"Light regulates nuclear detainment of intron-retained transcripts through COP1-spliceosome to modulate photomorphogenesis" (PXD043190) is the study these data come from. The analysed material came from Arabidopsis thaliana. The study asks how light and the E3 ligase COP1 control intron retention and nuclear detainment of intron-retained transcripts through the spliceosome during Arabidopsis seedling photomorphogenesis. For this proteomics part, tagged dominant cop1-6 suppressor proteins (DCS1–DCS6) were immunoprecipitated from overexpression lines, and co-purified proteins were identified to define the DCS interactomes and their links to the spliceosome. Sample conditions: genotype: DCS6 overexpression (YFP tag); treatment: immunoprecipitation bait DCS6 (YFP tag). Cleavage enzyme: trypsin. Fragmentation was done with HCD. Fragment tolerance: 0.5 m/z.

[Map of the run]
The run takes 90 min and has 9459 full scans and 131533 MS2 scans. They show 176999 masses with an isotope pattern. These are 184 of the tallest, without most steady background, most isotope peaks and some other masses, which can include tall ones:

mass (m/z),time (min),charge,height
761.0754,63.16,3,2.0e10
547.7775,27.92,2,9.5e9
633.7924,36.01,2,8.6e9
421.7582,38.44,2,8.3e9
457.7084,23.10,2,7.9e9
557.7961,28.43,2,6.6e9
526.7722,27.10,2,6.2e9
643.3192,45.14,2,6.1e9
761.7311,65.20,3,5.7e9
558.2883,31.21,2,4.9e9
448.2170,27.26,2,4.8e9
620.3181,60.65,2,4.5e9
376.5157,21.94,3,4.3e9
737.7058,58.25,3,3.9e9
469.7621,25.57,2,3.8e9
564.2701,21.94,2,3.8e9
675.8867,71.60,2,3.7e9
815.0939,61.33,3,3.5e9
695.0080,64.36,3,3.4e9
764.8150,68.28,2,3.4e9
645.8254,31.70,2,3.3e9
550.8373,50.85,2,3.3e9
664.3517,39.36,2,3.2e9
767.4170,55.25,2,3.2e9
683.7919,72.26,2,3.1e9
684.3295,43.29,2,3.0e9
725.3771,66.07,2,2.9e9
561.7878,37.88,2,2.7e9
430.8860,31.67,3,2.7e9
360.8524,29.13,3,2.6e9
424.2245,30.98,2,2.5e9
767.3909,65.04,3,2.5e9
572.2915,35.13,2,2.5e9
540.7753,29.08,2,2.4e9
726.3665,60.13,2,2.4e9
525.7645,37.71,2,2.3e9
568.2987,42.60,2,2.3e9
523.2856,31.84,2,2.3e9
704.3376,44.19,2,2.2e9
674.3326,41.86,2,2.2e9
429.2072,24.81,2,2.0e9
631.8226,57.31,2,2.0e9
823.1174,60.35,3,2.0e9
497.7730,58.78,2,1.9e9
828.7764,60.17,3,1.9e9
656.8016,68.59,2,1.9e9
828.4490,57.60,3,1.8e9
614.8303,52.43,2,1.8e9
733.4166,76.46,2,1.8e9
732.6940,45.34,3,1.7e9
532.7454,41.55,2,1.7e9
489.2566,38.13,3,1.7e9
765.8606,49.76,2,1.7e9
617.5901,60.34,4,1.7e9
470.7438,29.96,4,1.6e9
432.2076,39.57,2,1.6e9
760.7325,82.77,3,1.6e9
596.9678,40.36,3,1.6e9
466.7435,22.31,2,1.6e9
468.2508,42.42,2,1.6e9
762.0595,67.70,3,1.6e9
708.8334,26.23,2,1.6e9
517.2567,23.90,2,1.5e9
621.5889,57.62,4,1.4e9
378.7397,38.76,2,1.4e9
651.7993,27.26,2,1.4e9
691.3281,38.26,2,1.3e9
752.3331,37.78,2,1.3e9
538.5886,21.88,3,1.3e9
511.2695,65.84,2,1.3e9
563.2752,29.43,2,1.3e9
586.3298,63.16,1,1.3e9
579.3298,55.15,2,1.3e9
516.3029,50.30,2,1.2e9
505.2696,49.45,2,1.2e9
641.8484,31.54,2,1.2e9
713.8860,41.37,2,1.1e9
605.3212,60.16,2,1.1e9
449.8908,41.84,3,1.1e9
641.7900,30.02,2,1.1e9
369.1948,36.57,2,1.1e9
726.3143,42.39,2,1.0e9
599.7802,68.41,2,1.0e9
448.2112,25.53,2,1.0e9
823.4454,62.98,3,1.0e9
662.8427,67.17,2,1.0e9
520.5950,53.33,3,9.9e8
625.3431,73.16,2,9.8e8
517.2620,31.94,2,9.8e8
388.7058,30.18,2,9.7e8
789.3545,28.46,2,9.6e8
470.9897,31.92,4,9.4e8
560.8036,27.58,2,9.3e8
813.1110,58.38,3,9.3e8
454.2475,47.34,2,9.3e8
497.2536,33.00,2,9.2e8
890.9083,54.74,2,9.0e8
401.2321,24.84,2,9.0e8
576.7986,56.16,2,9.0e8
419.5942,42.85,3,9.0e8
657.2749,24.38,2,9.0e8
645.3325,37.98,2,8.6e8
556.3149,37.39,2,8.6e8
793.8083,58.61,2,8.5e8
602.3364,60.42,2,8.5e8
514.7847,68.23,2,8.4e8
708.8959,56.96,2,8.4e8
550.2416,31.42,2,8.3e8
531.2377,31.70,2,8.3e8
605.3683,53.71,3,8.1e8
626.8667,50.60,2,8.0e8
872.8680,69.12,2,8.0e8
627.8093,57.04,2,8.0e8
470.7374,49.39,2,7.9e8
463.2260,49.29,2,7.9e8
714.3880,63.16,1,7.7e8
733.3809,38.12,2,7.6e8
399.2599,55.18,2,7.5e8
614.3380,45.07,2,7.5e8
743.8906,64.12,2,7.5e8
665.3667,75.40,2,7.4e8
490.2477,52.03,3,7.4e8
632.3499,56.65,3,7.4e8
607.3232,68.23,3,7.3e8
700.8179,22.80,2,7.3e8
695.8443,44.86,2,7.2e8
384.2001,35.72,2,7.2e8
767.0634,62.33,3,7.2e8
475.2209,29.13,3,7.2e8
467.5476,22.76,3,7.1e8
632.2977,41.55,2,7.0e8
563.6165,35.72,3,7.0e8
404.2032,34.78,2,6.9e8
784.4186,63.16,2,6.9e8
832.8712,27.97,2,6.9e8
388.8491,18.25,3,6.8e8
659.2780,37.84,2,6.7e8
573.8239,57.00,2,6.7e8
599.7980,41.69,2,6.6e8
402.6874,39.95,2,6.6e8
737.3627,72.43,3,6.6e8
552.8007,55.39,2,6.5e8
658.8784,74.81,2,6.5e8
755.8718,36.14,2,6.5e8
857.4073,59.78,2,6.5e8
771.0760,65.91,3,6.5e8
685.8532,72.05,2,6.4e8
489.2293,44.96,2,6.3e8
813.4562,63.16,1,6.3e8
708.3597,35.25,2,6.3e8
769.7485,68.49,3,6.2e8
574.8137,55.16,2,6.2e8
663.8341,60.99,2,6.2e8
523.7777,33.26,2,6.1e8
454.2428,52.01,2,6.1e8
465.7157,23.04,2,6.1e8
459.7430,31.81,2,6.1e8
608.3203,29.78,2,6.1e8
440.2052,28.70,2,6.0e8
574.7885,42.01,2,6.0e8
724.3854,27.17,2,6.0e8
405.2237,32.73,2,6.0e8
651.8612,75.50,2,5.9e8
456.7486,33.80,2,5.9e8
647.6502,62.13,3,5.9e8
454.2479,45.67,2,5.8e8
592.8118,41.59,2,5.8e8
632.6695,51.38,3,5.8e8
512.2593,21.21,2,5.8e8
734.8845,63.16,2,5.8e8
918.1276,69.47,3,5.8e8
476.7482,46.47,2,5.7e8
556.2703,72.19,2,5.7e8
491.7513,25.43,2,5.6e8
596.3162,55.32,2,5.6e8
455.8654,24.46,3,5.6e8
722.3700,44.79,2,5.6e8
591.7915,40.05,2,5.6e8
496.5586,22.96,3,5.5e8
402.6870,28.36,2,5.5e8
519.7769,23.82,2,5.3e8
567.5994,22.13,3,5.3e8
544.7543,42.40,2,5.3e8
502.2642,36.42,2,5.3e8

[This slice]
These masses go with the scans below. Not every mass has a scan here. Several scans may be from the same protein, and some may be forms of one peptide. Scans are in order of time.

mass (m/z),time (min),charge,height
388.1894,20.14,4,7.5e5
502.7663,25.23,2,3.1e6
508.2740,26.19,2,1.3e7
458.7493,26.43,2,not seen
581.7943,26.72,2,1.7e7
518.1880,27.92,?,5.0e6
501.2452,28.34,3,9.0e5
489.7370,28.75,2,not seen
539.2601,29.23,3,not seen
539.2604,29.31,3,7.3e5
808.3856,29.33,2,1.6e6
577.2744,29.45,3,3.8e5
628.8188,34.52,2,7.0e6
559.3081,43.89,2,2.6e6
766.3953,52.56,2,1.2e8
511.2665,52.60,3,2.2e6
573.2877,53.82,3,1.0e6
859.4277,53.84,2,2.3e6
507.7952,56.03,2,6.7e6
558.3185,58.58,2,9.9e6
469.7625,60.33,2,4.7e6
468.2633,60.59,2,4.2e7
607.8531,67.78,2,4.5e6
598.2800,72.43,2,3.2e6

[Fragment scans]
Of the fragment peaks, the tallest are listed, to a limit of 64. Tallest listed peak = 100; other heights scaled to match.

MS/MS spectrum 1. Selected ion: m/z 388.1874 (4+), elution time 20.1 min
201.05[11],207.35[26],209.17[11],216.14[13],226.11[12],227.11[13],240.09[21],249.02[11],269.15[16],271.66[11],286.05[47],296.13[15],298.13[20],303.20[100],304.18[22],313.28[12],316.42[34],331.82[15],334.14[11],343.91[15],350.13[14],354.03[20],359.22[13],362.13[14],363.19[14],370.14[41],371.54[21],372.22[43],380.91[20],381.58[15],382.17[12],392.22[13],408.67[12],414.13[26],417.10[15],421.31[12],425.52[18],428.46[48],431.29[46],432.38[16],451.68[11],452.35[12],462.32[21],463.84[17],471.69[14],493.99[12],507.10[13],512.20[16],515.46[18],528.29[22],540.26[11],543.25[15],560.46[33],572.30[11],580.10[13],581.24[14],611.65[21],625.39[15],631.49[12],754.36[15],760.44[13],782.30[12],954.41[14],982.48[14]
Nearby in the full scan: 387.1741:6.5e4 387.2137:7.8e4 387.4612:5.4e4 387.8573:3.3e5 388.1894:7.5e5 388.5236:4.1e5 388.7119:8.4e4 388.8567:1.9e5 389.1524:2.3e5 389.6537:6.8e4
Matched peaks: 303.20 (y(2)), 431.29 (y(3)), 631.49 (y(5)), 316.42 (y(5)²⁺), 760.44 (y(6)), 380.91 (y(6)²⁺), 515.46 (y(8)²⁺), 580.10 (y(9)²⁺), 392.22 (b(3)), 428.46 (y(7)-H2O²⁺), 249.02 (a(2)), 560.46 (y(4) or b(9)²⁺), 432.38 (y(3) M+1)
Leading candidate: M[Oxidation]EDERIEAEKQR - 99%
Source protein: Large ribosomal subunit protein bL9c (RPL9, P25864)

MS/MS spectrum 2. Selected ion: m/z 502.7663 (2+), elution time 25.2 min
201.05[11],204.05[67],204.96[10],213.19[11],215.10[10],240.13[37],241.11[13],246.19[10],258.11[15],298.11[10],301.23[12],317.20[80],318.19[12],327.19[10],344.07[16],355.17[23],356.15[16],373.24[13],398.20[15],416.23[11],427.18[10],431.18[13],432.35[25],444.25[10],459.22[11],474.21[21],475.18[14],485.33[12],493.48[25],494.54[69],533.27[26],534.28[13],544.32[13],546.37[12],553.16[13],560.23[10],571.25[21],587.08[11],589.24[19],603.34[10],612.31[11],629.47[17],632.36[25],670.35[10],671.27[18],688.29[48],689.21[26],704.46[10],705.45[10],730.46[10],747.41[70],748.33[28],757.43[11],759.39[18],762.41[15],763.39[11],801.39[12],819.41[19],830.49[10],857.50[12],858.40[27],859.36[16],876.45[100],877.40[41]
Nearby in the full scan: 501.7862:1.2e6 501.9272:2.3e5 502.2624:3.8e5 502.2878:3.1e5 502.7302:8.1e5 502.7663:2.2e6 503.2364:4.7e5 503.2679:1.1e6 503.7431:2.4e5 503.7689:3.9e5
Matched peaks: 204.05 (y(2)), 317.20 (y(3)), 432.35 (y(4)), 533.27 (y(5)), 632.36 (y(6)), 747.41 (y(7)), 876.45 (y(8)), 258.11 (b(2)), 373.24 (b(3)), 688.29 (b(6)), 801.39 (b(7)), 858.40 (b(8)), 240.13 (b(2)-H2O), 355.17 (b(3)-H2O), 671.27 (b(6)-NH3), 689.21 (b(6) M+1), 748.33 (y(7) M+1), 877.40 (y(8) M+1)
Leading candidate: KEDVTDLGK - 99%
Source protein: Large ribosomal subunit protein bL9c (RPL9, P25864)

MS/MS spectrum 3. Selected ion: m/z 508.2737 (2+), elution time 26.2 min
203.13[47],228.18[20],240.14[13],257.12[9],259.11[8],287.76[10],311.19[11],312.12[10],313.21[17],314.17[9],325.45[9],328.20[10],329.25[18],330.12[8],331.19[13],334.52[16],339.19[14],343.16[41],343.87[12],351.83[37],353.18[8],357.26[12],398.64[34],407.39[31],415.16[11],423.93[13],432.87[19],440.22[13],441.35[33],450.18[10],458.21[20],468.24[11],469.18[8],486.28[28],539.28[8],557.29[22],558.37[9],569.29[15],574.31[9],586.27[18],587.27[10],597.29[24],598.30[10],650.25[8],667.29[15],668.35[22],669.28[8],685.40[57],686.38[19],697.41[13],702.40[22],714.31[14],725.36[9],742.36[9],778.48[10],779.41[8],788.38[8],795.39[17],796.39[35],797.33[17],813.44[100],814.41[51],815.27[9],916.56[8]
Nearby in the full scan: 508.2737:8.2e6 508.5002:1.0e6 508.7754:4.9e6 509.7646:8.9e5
Matched peaks: 203.13 (y(2)), 331.19 (y(3)), 788.38 (y(7)), 916.56 (y(8)), 228.18 (b(2)), 357.26 (b(3)), 486.28 (b(4)), 557.29 (b(5)), 685.40 (b(6)), 343.16 (b(6)²⁺), 813.44 (b(7)), 407.39 (b(7)²⁺), 313.21 (y(3)-H2O), 339.19 (b(3)-H2O), 468.24 (b(4)-H2O), 539.28 (b(5)-H2O), 667.29 (b(6)-H2O), 668.35 (b(6)-NH3), 795.39 (b(7)-H2O), 796.39 (b(7)-NH3), 329.25 (a(3)), 558.37 (b(5) M+1), 669.28 (b(6)-NH3 M+1), 686.38 (b(6) M+1), 797.33 (b(7)-NH3 M+1), 814.41 (b(7) M+1)
Leading candidate: VKEEAQQLA - 99%
Source protein: Large ribosomal subunit protein bL9c (RPL9, P25864)

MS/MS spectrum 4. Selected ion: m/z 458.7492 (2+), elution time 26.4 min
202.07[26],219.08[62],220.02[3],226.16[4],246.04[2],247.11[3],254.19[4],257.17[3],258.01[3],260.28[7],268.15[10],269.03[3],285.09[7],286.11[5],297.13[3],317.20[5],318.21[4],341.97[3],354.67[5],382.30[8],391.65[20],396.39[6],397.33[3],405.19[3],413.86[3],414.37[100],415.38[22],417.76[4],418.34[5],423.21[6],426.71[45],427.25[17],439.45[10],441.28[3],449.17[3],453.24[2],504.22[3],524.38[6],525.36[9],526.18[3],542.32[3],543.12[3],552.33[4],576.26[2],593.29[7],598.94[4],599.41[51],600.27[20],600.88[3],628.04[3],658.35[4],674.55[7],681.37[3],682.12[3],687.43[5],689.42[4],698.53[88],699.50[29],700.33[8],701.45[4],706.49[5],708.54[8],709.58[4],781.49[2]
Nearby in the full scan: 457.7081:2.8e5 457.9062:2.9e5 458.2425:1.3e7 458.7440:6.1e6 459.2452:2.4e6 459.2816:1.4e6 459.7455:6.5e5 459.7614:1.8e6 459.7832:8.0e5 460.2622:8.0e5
Matched peaks: 260.28 (y(2)), 317.20 (y(3)), 414.37 (y(4)), 542.32 (y(5)), 599.41 (y(6)), 698.53 (y(7)), 219.08 (b(2)), 318.21 (b(3)), 525.36 (y(5)-NH3), 202.07 (b(2)-NH3), 415.38 (y(4) M+1), 526.18 (y(5)-NH3 M+1), 699.50 (y(7) M+1)
Leading candidate: AM[Oxidation]VGQPGLK - 99%
Source protein: Beta-adaptin-like protein B (BETAB-AD, Q9SUS3)

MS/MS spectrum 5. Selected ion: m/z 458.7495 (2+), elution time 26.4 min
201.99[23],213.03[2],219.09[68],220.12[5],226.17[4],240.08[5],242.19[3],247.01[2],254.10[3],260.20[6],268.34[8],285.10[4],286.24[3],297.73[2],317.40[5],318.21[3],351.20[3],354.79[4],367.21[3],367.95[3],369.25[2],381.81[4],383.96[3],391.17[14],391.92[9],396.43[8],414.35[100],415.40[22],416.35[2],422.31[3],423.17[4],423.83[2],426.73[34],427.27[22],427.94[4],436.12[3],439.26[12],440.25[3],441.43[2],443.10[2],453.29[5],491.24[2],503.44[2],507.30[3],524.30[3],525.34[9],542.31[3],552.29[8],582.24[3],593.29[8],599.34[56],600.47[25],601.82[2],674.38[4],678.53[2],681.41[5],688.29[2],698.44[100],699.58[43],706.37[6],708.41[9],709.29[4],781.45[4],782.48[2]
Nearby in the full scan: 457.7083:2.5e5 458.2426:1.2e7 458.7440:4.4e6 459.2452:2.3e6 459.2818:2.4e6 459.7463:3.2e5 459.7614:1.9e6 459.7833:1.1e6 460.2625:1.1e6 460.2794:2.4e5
Same precursor as scan 4 and at about the same time. Recurring here: scan 4's b(2), b(3), y(2), y(4), y(5), y(6) and y(7).
Matched peaks: 260.20 (y(2)), 414.35 (y(4)), 542.31 (y(5)), 599.34 (y(6)), 698.44 (y(7)), 219.09 (b(2)), 318.21 (b(3)), 242.19 (y(2)-H2O), 525.34 (y(5)-NH3), 681.41 (y(7)-NH3), 582.24 (b(6)-H2O), 415.40 (y(4) M+1), 600.47 (y(6) M+1), 699.58 (y(7) M+1)
Leading candidate: AM[Oxidation]VGQPGLK - 99%
Source protein: Beta-adaptin-like protein B (BETAB-AD, Q9SUS3)

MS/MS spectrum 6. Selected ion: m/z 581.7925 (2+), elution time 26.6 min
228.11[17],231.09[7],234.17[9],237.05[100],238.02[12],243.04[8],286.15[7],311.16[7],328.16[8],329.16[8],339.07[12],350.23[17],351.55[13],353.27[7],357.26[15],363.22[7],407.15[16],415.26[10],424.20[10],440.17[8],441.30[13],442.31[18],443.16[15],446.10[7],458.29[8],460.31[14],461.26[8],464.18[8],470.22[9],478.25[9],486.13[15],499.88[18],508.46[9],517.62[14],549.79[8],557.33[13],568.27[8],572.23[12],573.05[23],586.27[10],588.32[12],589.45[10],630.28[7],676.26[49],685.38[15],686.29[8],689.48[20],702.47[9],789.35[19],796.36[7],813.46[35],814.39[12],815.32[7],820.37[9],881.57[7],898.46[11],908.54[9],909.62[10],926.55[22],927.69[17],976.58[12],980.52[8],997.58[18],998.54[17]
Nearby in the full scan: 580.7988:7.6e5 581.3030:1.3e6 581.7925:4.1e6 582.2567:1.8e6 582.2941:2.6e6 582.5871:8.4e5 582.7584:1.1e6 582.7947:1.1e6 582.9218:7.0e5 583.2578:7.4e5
Relative to scan 3, the neutral mass is about 147.04 Da heavier. The peaks in common include that scan's b(2), b(3), b(5), b(6) and b(7). Moved by the same mass: that scan's y(2) to 350.23 (y(3) here), y(3) to 478.25 (y(4) here).
Matched peaks: 237.05 (y(2)), 350.23 (y(3)), 478.25 (y(4)), 228.11 (b(2)), 357.26 (b(3)), 557.33 (b(5)), 685.38 (b(6)), 813.46 (b(7)), 926.55 (b(8)), 997.58 (b(9)), 460.31 (y(4)-H2O), 789.35 (y(7)-NH3), 796.36 (b(7)-NH3), 908.54 (b(8)-H2O), 980.52 (b(9)-NH3), 458.29 (a(4)), 573.05 (parent-H2O²⁺), 686.29 (b(6) M+1), 814.39 (b(7) M+1)
Leading candidate: VKEEAQQLAM[Oxidation] - 99%
Source protein: Large ribosomal subunit protein bL9c (RPL9, P25864)

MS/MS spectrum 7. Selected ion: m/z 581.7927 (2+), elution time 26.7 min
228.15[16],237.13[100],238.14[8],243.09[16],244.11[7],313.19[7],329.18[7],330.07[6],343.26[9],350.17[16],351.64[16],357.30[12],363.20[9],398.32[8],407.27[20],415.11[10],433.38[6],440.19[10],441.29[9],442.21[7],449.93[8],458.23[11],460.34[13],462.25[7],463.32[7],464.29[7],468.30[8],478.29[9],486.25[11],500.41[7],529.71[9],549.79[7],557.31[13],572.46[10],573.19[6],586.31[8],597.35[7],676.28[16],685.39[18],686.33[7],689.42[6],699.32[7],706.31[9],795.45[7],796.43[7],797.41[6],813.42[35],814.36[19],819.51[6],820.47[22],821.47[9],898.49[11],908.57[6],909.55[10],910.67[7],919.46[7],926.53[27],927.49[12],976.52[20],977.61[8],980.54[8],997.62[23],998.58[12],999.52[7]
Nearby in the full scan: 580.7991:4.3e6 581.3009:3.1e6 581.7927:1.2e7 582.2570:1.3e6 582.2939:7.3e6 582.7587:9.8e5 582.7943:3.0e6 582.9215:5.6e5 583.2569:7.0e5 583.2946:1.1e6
The same precursor as scan 6 and at about the same time. Recurring here: scan 6's b(5), b(6), b(7), b(8), b(9), y(2), y(3) and y(4).
Matched peaks: 237.13 (y(2)), 350.17 (y(3)), 478.29 (y(4)), 228.15 (b(2)), 357.30 (b(3)), 486.25 (b(4)), 557.31 (b(5)), 685.39 (b(6)), 343.26 (b(6)²⁺), 813.42 (b(7)), 407.27 (b(7)²⁺), 926.53 (b(8)), 997.62 (b(9)), 460.34 (y(4)-H2O), 468.30 (b(4)-H2O), 795.45 (b(7)-H2O), 796.43 (b(7)-NH3), 908.57 (b(8)-H2O), 909.55 (b(8)-NH3), 980.54 (b(9)-NH3), 329.18 (a(3)), 458.23 (a(4)), 898.49 (a(8)), 686.33 (b(6) M+1), 814.36 (b(7) M+1), 910.67 (b(8)-NH3 M+1), 927.49 (b(8) M+1), 998.58 (b(9) M+1)
Leading candidate: VKEEAQQLAM[Oxidation] - 99%
Source protein: Large ribosomal subunit protein bL9c (RPL9, P25864)

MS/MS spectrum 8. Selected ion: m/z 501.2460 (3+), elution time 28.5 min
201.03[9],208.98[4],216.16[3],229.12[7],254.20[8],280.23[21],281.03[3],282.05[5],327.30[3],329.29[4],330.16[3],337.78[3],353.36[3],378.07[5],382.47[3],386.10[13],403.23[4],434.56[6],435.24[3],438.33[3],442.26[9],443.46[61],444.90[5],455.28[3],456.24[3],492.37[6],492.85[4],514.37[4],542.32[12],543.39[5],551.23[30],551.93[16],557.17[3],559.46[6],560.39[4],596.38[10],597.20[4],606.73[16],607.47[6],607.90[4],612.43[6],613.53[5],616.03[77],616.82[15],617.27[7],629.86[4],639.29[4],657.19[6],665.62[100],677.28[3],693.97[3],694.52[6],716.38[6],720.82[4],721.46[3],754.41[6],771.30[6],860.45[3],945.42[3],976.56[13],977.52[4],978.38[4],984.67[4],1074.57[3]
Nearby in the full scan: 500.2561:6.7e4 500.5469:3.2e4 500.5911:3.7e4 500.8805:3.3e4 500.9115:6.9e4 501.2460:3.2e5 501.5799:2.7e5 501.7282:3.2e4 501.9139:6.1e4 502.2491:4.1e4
Matched peaks: 559.46 (y(4)), 280.23 (y(4)²⁺), 771.30 (y(6)), 386.10 (y(6)²⁺), 443.46 (y(7)²⁺), 551.23 (y(9)²⁺), 616.03 (y(10)²⁺), 665.62 (y(11)²⁺), 201.03 (b(4)²⁺), 254.20 (b(3)-H2O), 542.32 (y(4)-NH3 or y(9)-H2O²⁺), 606.73 (b(11)²⁺ or y(10)-H2O²⁺)
Leading candidate: ATVETDNPDLRDR - 99%
Source protein: Beta-adaptin-like protein B (BETAB-AD, Q9SUS3) (or a close relative)

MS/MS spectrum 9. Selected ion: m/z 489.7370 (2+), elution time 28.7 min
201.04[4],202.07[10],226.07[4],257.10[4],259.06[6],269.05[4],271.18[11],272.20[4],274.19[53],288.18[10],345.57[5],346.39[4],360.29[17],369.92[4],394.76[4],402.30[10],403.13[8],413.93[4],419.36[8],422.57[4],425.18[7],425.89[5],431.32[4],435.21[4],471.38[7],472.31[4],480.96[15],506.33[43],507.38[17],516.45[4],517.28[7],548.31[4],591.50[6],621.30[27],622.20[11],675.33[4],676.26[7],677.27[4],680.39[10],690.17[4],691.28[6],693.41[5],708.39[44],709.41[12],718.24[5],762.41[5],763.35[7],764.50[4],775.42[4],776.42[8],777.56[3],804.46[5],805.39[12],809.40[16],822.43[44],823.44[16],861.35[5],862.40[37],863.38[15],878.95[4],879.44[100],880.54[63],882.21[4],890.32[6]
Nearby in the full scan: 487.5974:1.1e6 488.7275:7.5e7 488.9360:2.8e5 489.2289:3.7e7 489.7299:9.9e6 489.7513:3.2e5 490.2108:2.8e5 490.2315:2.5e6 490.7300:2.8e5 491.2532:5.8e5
Matched peaks: 288.18 (y(2)), 419.36 (y(3)), 506.33 (y(4)), 621.30 (y(5)), 708.39 (y(6)), 822.43 (y(7)), 879.44 (y(8)), 271.18 (b(3)), 691.28 (b(7)), 402.30 (y(3)-NH3), 805.39 (y(7)-NH3), 861.35 (y(8)-H2O), 862.40 (y(8)-NH3), 776.42 (a(8)), 480.96 (parent-H2O²⁺), 507.38 (y(4) M+1), 622.20 (y(5) M+1), 709.41 (y(6) M+1), 823.44 (y(7) M+1), 863.38 (y(8)-NH3 M+1), 880.54 (y(8) M+1)
Leading candidate: VGNSDSMLR - 99%
Source protein: Protein METABOLIC NETWORK MODULATOR 1 (MNM1, Q8L7T9)

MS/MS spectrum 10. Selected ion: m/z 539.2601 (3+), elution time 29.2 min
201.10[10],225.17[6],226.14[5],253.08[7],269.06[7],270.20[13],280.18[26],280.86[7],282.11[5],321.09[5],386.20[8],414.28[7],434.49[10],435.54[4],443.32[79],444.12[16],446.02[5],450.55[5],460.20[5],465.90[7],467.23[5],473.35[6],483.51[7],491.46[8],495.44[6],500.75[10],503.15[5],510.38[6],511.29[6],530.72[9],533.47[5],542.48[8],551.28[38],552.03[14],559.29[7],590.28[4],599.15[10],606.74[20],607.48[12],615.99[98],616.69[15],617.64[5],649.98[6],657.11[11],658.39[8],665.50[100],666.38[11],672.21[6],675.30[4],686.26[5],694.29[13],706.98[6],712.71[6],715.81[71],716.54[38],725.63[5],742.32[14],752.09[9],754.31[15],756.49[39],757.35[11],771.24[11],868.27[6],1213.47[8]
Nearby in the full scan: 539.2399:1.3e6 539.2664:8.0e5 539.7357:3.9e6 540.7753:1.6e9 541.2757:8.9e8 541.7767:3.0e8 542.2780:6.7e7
Compared with scan 8, the neutral mass is about 114.04 Da heavier. Shared peaks include scan 8's y(4), y(4)²⁺, y(6), y(7)²⁺, y(9)²⁺ and y(11)²⁺.
Matched peaks: 446.02 (y(3)), 559.29 (y(4)), 280.18 (y(4)²⁺), 771.24 (y(6)), 443.32 (y(7)²⁺), 500.75 (y(8)²⁺), 551.28 (y(9)²⁺), 665.50 (y(11)²⁺), 715.81 (y(12)²⁺), 754.31 (y(6)-NH3), 868.27 (y(7)-NH3), 1213.47 (y(10)-NH3), 606.74 (y(10)-H2O²⁺), 742.32 (y(13)-H2O²⁺), 269.06 (b(3)-H2O), 599.15 (b(6)-NH3), 386.20 (b(4) or y(6)²⁺), 615.99 (y(10)²⁺ or b(6))
Leading candidate: NATVETDNPDLRDR - 99%
Source protein: Beta-adaptin-like protein B (BETAB-AD, Q9SUS3) (or a close relative)

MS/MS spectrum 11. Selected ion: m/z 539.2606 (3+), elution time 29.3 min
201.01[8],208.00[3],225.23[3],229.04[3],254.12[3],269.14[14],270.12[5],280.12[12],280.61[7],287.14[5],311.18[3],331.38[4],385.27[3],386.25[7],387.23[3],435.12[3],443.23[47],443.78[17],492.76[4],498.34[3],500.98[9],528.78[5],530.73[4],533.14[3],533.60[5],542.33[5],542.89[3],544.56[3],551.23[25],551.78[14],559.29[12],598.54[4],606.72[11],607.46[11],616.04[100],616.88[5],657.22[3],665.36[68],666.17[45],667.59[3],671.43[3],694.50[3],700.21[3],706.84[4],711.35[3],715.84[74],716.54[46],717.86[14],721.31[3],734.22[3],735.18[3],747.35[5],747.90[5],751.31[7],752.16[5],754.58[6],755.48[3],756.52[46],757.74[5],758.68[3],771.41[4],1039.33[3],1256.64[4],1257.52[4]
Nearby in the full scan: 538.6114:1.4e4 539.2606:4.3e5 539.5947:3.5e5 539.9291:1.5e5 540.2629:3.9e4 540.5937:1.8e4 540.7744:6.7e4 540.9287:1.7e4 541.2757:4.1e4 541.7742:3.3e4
The same precursor as scan 10 and at about the same time. The peaks in common include that scan's y(4), y(4)²⁺, y(6), y(7)²⁺, y(8)²⁺, y(9)²⁺, y(11)²⁺ and y(12)²⁺.
Matched peaks: 559.29 (y(4)), 280.12 (y(4)²⁺), 771.41 (y(6)), 443.23 (y(7)²⁺), 500.98 (y(8)²⁺), 551.23 (y(9)²⁺), 616.04 (y(10)²⁺), 665.36 (y(11)²⁺), 715.84 (y(12)²⁺), 751.31 (y(13)²⁺), 287.14 (b(3)), 721.31 (b(13)²⁺), 606.72 (y(10)-H2O²⁺), 269.14 (b(3)-H2O)
Leading candidate: NATVETDNPDLRDR - 99%
Source protein: Beta-adaptin-like protein B (BETAB-AD, Q9SUS3) (or a close relative)

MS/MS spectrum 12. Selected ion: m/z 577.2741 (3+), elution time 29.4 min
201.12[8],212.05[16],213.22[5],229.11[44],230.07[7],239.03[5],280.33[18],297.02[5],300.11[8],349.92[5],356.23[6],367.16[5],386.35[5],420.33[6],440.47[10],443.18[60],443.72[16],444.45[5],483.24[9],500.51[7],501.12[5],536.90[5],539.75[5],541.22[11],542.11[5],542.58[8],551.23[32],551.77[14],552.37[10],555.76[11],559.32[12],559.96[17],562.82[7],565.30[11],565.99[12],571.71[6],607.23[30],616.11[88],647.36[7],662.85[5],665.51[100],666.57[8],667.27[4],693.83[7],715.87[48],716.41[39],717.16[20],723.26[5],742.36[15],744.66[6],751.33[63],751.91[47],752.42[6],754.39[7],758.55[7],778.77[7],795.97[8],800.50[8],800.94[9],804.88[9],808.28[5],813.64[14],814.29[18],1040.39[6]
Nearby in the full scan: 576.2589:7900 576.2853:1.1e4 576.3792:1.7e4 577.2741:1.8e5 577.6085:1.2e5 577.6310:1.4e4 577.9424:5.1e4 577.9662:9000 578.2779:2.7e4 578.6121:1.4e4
Relative to scan 11, the neutral mass is about 114.04 Da heavier. The peaks in common include that scan's y(4), y(4)²⁺, y(7)²⁺, y(9)²⁺, y(10)²⁺, y(11)²⁺, y(12)²⁺ and y(13)²⁺.
Matched peaks: 559.32 (y(4)), 280.33 (y(4)²⁺), 386.35 (y(6)²⁺), 443.18 (y(7)²⁺), 551.23 (y(9)²⁺), 616.11 (y(10)²⁺), 665.51 (y(11)²⁺), 715.87 (y(12)²⁺), 751.33 (y(13)²⁺), 229.11 (b(2)), 300.11 (b(3)), 541.22 (y(4)-H2O), 754.39 (y(6)-NH3), 742.36 (y(13)-H2O²⁺), 212.05 (b(2)-NH3), 483.24 (b(5)-NH3), 542.11 (y(4)-H2O M+1)
Leading candidate: NNATVETDNPDLRDR - 99%
Source protein: Beta-adaptin-like protein B (BETAB-AD, Q9SUS3) (or a close relative)

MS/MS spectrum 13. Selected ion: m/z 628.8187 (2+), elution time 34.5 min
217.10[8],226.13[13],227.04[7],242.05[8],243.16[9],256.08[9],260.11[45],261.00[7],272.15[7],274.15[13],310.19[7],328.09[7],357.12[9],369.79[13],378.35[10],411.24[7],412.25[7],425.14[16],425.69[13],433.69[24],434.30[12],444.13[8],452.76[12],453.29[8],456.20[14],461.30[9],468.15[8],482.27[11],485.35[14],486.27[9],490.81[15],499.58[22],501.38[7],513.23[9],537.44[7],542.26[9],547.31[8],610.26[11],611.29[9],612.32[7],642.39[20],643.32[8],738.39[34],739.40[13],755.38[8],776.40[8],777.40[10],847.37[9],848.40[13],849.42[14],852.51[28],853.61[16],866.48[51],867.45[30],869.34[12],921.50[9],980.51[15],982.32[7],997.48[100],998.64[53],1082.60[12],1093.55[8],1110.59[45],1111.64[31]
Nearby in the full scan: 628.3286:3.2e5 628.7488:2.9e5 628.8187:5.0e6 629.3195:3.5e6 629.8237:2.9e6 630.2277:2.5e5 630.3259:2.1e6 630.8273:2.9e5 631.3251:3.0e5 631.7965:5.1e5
Matched peaks: 260.11 (y(2)), 226.13 (b(2)), 456.20 (b(4)), 513.23 (b(5)), 610.26 (b(6)), 738.39 (b(7)), 369.79 (b(7)²⁺), 866.48 (b(8)), 433.69 (b(8)²⁺), 997.48 (b(9)), 1110.59 (b(10)), 242.05 (y(2)-H2O), 243.16 (y(2)-NH3), 501.38 (y(4)-H2O), 310.19 (b(3)-NH3), 848.40 (b(8)-H2O), 849.42 (b(8)-NH3), 980.51 (b(9)-NH3), 1093.55 (b(10)-NH3), 1082.60 (a(10)), 739.40 (b(7) M+1), 867.45 (b(8) M+1), 998.64 (b(9) M+1), 1111.64 (b(10) M+1)
Leading candidate: KPTEGPQQMIQ - 99%
Source protein: Beta-adaptin-like protein B (BETAB-AD, Q9SUS3) (or a close relative)

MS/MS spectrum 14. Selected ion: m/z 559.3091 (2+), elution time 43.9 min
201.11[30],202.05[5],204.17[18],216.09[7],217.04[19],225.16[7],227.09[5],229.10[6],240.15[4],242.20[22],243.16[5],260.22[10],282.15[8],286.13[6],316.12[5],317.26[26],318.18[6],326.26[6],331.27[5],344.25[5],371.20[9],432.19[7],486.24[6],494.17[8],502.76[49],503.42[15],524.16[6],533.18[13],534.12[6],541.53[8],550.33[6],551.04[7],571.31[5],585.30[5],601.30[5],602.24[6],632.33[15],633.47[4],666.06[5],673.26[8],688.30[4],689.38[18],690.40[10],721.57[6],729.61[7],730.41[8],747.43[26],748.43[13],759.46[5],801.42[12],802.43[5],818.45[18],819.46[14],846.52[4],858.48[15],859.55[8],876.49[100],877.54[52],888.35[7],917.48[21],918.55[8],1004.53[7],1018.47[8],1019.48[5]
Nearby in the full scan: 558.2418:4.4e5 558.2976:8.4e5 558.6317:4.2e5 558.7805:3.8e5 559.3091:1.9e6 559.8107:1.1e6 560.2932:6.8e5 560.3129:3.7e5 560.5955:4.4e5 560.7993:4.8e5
Compared with scan 2, this peptide measures about 113.09 Da heavier. Recurring here: scan 2's y(2), y(3), y(4), y(5), y(6), y(7) and y(8). Moved by the same mass: that scan's b(2) to 371.20 (b(3) here), b(3) to 486.24 (b(4) here), b(6) to 801.42 (b(7) here).
Matched peaks: 204.17 (y(2)), 317.26 (y(3)), 432.19 (y(4)), 533.18 (y(5)), 632.33 (y(6)), 747.43 (y(7)), 876.49 (y(8)), 1004.53 (y(9)), 502.76 (y(9)²⁺), 242.20 (b(2)), 371.20 (b(3)), 486.24 (b(4)), 585.30 (b(5)), 801.42 (b(7)), 730.41 (y(7)-NH3), 858.48 (y(8)-H2O), 225.16 (b(2)-NH3), 550.33 (parent-H2O²⁺), 534.12 (y(5) M+1), 633.47 (y(6) M+1), 748.43 (y(7) M+1), 802.43 (b(7) M+1), 859.55 (y(8)-H2O M+1), 877.54 (y(8) M+1)
Leading candidate: LKEDVTDLGK - 99%
Source protein: Large ribosomal subunit protein bL9c (RPL9, P25864)

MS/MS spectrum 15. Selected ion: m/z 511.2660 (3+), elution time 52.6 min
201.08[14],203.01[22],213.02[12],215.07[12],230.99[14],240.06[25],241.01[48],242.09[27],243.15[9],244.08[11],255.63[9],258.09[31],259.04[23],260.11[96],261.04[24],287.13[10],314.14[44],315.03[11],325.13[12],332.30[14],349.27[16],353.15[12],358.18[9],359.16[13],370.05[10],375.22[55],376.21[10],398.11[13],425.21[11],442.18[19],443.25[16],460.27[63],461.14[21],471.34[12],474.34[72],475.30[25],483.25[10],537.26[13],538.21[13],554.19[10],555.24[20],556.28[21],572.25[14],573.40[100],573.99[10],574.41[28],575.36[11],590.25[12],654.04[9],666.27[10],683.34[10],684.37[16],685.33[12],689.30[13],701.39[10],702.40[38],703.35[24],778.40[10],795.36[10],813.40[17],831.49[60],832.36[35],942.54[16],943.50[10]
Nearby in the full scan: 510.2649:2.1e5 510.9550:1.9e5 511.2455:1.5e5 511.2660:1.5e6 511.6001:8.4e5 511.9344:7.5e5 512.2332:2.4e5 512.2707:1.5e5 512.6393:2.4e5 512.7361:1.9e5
Matched peaks: 260.11 (y(2)), 375.22 (y(3)), 474.34 (y(4)), 573.40 (y(5)), 702.40 (y(6)), 831.49 (y(7)), 460.27 (b(4)), 701.39 (b(6)), 358.18 (y(3)-NH3), 314.14 (b(3)-H2O), 442.18 (b(4)-H2O), 683.34 (b(6)-H2O), 471.34 (b(8)-H2O²⁺ or y(8)-H2O²⁺), 556.28 (b(5)-NH3 or y(5)-NH3), 376.21 (y(3) M+1), 461.14 (b(4) M+1), 475.30 (y(4) M+1), 832.36 (y(7) M+1)
Leading candidate: TTEQLQEEVVDLK - 99%
Source protein: Large ribosomal subunit protein uL29c (RPL29, Q9FJP3)

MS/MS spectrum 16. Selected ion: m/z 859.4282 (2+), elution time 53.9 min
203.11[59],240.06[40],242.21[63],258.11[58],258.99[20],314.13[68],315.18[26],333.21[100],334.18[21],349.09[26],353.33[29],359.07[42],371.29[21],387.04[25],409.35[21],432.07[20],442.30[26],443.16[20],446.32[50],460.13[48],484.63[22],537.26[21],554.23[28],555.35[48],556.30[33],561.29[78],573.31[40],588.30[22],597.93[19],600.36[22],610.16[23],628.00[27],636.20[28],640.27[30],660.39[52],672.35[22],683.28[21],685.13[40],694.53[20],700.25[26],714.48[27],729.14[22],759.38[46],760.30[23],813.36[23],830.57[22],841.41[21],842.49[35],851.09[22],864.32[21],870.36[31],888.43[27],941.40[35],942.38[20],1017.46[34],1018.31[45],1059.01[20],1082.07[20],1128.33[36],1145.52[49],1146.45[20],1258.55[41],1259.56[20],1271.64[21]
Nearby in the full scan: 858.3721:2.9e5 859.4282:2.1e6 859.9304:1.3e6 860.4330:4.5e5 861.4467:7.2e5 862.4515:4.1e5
Relative to scan 15, this peptide measures about 186.07 Da heavier. Recurring here: that scan's b(4). Moved by the same mass: scan 15's y(2) to 446.32 (y(4) here), y(3) to 561.29 (y(5) here), y(4) to 660.39 (y(6) here), y(5) to 759.38 (y(7) here), y(6) to 888.43 (y(8) here).
Matched peaks: 333.21 (y(3)), 446.32 (y(4)), 561.29 (y(5)), 660.39 (y(6)), 759.38 (y(7)), 888.43 (y(8)), 1017.46 (y(9)), 1145.52 (y(10)), 1258.55 (y(11)), 203.11 (b(2)), 460.13 (b(4)), 573.31 (b(5)), 314.13 (b(3)-H2O), 442.30 (b(4)-H2O), 555.35 (b(5)-H2O), 683.28 (b(6)-H2O), 813.36 (b(7)-NH3), 941.40 (b(8)-H2O), 760.30 (y(7) M+1), 1146.45 (y(10) M+1), 1259.56 (y(11) M+1)
Leading candidate: TTEQLQEEVVDLKGE - 99%
Source protein: Large ribosomal subunit protein uL29c (RPL29, Q9FJP3)

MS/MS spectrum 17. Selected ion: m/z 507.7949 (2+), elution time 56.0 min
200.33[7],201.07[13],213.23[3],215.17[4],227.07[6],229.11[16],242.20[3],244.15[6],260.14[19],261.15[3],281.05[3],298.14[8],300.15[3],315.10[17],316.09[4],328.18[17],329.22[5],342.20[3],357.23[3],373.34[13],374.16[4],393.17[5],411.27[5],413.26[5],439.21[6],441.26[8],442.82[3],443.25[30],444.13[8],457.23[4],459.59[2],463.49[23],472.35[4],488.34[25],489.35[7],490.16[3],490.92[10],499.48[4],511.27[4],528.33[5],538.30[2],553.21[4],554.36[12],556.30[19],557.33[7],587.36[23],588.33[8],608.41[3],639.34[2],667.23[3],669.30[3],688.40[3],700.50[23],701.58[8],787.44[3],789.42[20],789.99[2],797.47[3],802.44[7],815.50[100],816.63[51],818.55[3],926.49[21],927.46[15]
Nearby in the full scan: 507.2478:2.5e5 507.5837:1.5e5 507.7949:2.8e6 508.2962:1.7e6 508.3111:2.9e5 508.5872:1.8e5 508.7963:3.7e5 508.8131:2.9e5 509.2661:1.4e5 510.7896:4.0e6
Matched peaks: 260.14 (y(2)), 373.34 (y(3)), 488.34 (y(4)), 587.36 (y(5)), 700.50 (y(6)), 815.50 (y(7)), 315.10 (b(3)), 242.20 (y(2)-H2O), 797.47 (y(7)-H2O), 926.49 (y(8)-NH3), 463.49 (y(8)-H2O²⁺), 298.14 (b(3)-NH3), 411.27 (b(4)-NH3), 374.16 (y(3) M+1), 489.35 (y(4) M+1), 588.33 (y(5) M+1), 701.58 (y(6) M+1), 816.63 (y(7) M+1), 927.46 (y(8)-NH3 M+1)
Leading candidate: AQDLVDIIK - 99%
Source protein: Large ribosomal subunit protein bL9c (RPL9, P25864)

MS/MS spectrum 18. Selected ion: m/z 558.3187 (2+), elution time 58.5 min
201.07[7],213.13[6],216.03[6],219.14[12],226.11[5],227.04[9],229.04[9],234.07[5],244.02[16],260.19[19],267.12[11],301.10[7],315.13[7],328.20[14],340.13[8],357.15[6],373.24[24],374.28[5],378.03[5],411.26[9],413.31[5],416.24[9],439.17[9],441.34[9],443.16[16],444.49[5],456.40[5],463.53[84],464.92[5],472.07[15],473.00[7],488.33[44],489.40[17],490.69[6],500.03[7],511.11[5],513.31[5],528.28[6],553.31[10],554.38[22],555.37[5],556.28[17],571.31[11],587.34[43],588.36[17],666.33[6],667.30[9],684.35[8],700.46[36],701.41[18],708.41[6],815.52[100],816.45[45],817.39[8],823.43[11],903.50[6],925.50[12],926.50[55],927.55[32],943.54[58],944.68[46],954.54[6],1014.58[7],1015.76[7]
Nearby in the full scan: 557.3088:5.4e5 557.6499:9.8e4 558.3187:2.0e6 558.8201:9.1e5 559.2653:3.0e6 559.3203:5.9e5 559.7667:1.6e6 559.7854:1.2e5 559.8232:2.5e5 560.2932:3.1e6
Compared with scan 17, this peptide measures about 101.05 Da heavier. The peaks in common include that scan's y(2), y(3), y(4), y(5), y(6) and y(7). Shifted by that mass: scan 17's b(3) to 416.24 (b(4) here).
Matched peaks: 260.19 (y(2)), 373.24 (y(3)), 488.33 (y(4)), 587.34 (y(5)), 700.46 (y(6)), 815.52 (y(7)), 943.54 (y(8)), 1014.58 (y(9)), 301.10 (b(3)), 416.24 (b(4)), 925.50 (y(8)-H2O), 926.50 (y(8)-NH3), 374.28 (y(3) M+1), 489.40 (y(4) M+1), 588.36 (y(5) M+1), 701.41 (y(6) M+1), 816.45 (y(7) M+1), 927.55 (y(8)-NH3 M+1)
Leading candidate: TAQDLVDIIK - 99%
Source protein: Large ribosomal subunit protein bL9c (RPL9, P25864)

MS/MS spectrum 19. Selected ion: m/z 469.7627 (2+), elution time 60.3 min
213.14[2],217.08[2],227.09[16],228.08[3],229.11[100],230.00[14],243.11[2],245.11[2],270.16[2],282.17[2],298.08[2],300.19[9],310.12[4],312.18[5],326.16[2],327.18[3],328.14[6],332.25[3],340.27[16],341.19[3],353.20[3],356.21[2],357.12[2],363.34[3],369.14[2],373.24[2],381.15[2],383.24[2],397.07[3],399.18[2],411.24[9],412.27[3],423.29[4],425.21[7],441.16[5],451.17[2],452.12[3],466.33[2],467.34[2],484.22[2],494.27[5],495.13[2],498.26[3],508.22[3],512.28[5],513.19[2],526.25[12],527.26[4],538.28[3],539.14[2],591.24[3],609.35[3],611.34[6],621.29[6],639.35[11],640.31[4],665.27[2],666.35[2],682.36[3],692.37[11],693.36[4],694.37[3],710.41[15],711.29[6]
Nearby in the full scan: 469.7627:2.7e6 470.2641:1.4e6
Matched peaks: 229.11 (y(2)), 526.25 (b(5)), 710.41 (b(7)), 508.22 (b(5)-H2O), 692.37 (b(7)-H2O), 300.19 (b(3) or y(3)), 639.35 (y(6) or b(6)), 527.26 (b(5) M+1), 693.36 (b(7)-H2O M+1), 711.29 (b(7) M+1)
Leading candidate: TPTPEIAPL - 98%
Source protein: Beta-adaptin-like protein B (BETAB-AD, Q9SUS3) (or a close relative)

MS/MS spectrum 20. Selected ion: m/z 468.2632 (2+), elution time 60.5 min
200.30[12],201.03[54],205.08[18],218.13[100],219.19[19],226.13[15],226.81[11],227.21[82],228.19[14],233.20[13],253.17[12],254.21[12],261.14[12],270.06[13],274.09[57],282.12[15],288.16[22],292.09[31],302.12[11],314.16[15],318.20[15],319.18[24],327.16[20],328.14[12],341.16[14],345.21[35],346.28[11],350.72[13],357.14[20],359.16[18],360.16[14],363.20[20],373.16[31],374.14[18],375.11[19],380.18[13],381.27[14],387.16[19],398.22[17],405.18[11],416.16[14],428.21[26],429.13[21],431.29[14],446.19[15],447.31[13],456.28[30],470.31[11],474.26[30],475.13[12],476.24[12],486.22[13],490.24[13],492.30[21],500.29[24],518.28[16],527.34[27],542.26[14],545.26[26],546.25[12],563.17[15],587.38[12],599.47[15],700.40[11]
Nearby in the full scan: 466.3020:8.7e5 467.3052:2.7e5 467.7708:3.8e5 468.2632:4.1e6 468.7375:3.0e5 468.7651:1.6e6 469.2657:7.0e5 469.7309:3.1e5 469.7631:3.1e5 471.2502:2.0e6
Matched peaks: 218.13 (y(2)), 319.18 (y(3)), 227.21 (b(2)), 431.29 (b(4)), 518.28 (b(5)), 500.29 (b(5)-H2O), 599.47 (b(6)-H2O), 700.40 (b(7)-H2O)
Leading candidate: LIFGSVTAQ - 99%
Source protein: Large ribosomal subunit protein bL9c (RPL9, P25864)

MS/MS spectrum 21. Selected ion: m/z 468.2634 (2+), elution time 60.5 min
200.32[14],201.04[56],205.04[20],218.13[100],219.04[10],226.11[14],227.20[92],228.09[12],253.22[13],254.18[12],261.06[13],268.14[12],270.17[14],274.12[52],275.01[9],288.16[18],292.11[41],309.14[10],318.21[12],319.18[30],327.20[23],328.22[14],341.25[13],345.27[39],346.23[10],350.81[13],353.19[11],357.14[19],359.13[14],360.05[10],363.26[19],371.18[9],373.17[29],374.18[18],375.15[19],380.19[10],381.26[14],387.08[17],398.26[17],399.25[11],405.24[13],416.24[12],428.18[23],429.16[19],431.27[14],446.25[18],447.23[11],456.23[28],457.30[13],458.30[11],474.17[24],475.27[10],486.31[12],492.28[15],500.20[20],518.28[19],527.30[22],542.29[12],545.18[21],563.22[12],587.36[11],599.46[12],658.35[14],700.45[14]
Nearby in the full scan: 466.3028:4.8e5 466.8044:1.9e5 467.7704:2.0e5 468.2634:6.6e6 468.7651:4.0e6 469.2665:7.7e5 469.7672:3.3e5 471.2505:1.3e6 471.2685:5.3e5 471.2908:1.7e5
Same precursor as scan 20 and at about the same time. Recurring here: that scan's b(2), b(4), b(5), y(2) and y(3).
Matched peaks: 218.13 (y(2)), 319.18 (y(3)), 227.20 (b(2)), 431.27 (b(4)), 518.28 (b(5)), 700.45 (b(7)-H2O)
Leading candidate: LIFGSVTAQ - 99%
Source protein: Large ribosomal subunit protein bL9c (RPL9, P25864)

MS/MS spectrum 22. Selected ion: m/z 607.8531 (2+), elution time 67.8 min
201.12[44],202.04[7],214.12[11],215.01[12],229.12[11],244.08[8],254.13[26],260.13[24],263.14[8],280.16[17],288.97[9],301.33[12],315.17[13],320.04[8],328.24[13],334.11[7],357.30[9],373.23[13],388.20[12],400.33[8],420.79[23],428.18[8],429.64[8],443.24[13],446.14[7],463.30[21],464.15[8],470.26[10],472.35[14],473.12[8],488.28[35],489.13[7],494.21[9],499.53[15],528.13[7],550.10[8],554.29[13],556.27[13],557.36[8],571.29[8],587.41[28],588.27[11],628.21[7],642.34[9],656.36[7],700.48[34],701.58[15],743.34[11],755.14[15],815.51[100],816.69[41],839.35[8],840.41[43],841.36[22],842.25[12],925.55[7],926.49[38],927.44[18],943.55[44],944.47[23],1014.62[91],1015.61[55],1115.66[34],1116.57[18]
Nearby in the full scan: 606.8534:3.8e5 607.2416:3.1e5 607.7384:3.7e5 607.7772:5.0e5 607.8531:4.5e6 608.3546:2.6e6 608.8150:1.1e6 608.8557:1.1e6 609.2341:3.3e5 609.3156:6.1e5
Against scan 18, this peptide measures about 99.07 Da heavier. Shared peaks include scan 18's y(2), y(3), y(4), y(5), y(6), y(7), y(8) and y(9). Moved by the same mass: that scan's b(3) to 400.33 (b(4) here).
Matched peaks: 260.13 (y(2)), 373.23 (y(3)), 488.28 (y(4)), 587.41 (y(5)), 700.48 (y(6)), 815.51 (y(7)), 943.55 (y(8)), 472.35 (y(8)²⁺), 1014.62 (y(9)), 1115.66 (y(10)), 201.12 (b(2)), 400.33 (b(4)), 628.21 (b(6)), 470.26 (y(4)-H2O), 925.55 (y(8)-H2O), 926.49 (y(8)-NH3), 254.13 (b(3)-H2O), 244.08 (a(3)), 489.13 (y(4) M+1), 588.27 (y(5) M+1), 701.58 (y(6) M+1), 816.69 (y(7) M+1), 927.44 (y(8)-NH3 M+1), 944.47 (y(8) M+1), 1015.61 (y(9) M+1), 1116.57 (y(10) M+1)
Leading candidate: VTAQDLVDIIK - 99%
Source protein: Large ribosomal subunit protein bL9c (RPL9, P25864)

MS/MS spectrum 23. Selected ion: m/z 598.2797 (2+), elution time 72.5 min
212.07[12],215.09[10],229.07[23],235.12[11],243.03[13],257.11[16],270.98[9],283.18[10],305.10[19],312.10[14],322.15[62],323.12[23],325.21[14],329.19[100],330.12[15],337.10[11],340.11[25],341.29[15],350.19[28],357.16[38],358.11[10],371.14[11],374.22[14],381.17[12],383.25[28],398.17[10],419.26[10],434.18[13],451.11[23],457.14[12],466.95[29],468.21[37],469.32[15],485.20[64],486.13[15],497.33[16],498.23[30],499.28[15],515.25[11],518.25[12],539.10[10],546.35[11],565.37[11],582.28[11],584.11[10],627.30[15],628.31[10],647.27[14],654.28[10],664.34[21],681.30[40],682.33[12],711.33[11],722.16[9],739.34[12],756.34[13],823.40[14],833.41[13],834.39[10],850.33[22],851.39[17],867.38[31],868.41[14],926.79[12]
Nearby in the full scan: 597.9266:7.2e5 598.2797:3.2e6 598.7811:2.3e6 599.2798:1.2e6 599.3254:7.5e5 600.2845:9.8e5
Matched peaks: 515.25 (y(3)), 711.33 (y(5)), 229.07 (b(2)), 357.16 (b(3)), 485.20 (b(4)), 582.28 (b(5)), 681.30 (b(6)), 867.38 (b(7)), 498.23 (y(3)-NH3), 212.07 (b(2)-NH3), 340.11 (b(3)-NH3), 468.21 (b(4)-NH3), 850.33 (b(7)-NH3), 329.19 (a(3) or y(2)), 358.11 (b(3) M+1), 469.32 (b(4)-NH3 M+1), 486.13 (b(4) M+1), 682.33 (b(6) M+1), 868.41 (b(7) M+1)
Leading candidate: NNQQPVWYF - 99%
Source protein: Beta-adaptin-like protein B (BETAB-AD, Q9SUS3) (or a close relative)

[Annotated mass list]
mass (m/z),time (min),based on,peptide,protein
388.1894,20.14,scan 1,M[Oxidation]EDERIEAEKQR,RPL9
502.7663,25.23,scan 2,KEDVTDLGK,RPL9
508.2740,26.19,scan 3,VKEEAQQLA,RPL9
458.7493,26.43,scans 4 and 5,AM[Oxidation]VGQPGLK,BETAB-AD
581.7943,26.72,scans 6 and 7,VKEEAQQLAM[Oxidation],RPL9
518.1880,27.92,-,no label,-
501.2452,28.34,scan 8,ATVETDNPDLRDR,BETAB-AD (or a close relative)
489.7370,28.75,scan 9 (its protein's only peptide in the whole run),VGNSDSMLR,MNM1 (rests on one peptide)
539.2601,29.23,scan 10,NATVETDNPDLRDR,BETAB-AD (or a close relative)
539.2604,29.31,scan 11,NATVETDNPDLRDR,BETAB-AD (or a close relative)
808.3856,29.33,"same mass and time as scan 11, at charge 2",NATVETDNPDLRDR,BETAB-AD (or a close relative)
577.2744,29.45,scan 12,NNATVETDNPDLRDR,BETAB-AD (or a close relative)
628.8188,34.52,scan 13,KPTEGPQQMIQ,BETAB-AD (or a close relative)
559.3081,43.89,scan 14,LKEDVTDLGK,RPL9
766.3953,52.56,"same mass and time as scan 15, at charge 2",TTEQLQEEVVDLK,RPL29
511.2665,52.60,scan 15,TTEQLQEEVVDLK,RPL29
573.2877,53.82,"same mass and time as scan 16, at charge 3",TTEQLQEEVVDLKGE,RPL29
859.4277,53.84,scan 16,TTEQLQEEVVDLKGE,RPL29
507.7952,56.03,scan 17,AQDLVDIIK,RPL9
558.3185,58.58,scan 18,TAQDLVDIIK,RPL9
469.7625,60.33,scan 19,TPTPEIAPL,BETAB-AD (or a close relative)
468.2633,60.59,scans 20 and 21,LIFGSVTAQ,RPL9
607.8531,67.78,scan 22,VTAQDLVDIIK,RPL9
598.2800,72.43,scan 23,NNQQPVWYF,BETAB-AD (or a close relative)

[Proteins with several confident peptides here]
- Scans 1, 2, 3, 6, 7, 14, 17, 18, 20, 21 and 22: 9 peptides of Large ribosomal subunit protein bL9c (RPL9, P25864). These scans cover residues 54-63, 98-119 and 138-153 of its 197 residues.
- Scans 4, 5, 8, 10, 11, 12, 13, 19 and 23: 7 peptides of Beta-adaptin-like protein B (BETAB-AD, Q9SUS3). These scans cover residues 495-505, 509-523, 764-772, 862-870 and 875-883 of its 894 residues. 6 of the peptides could also come from a close relative.
- Scans 15 and 16: 2 peptides of Large ribosomal subunit protein uL29c (RPL29, Q9FJP3). These scans cover residues 74-88 of its 173 residues.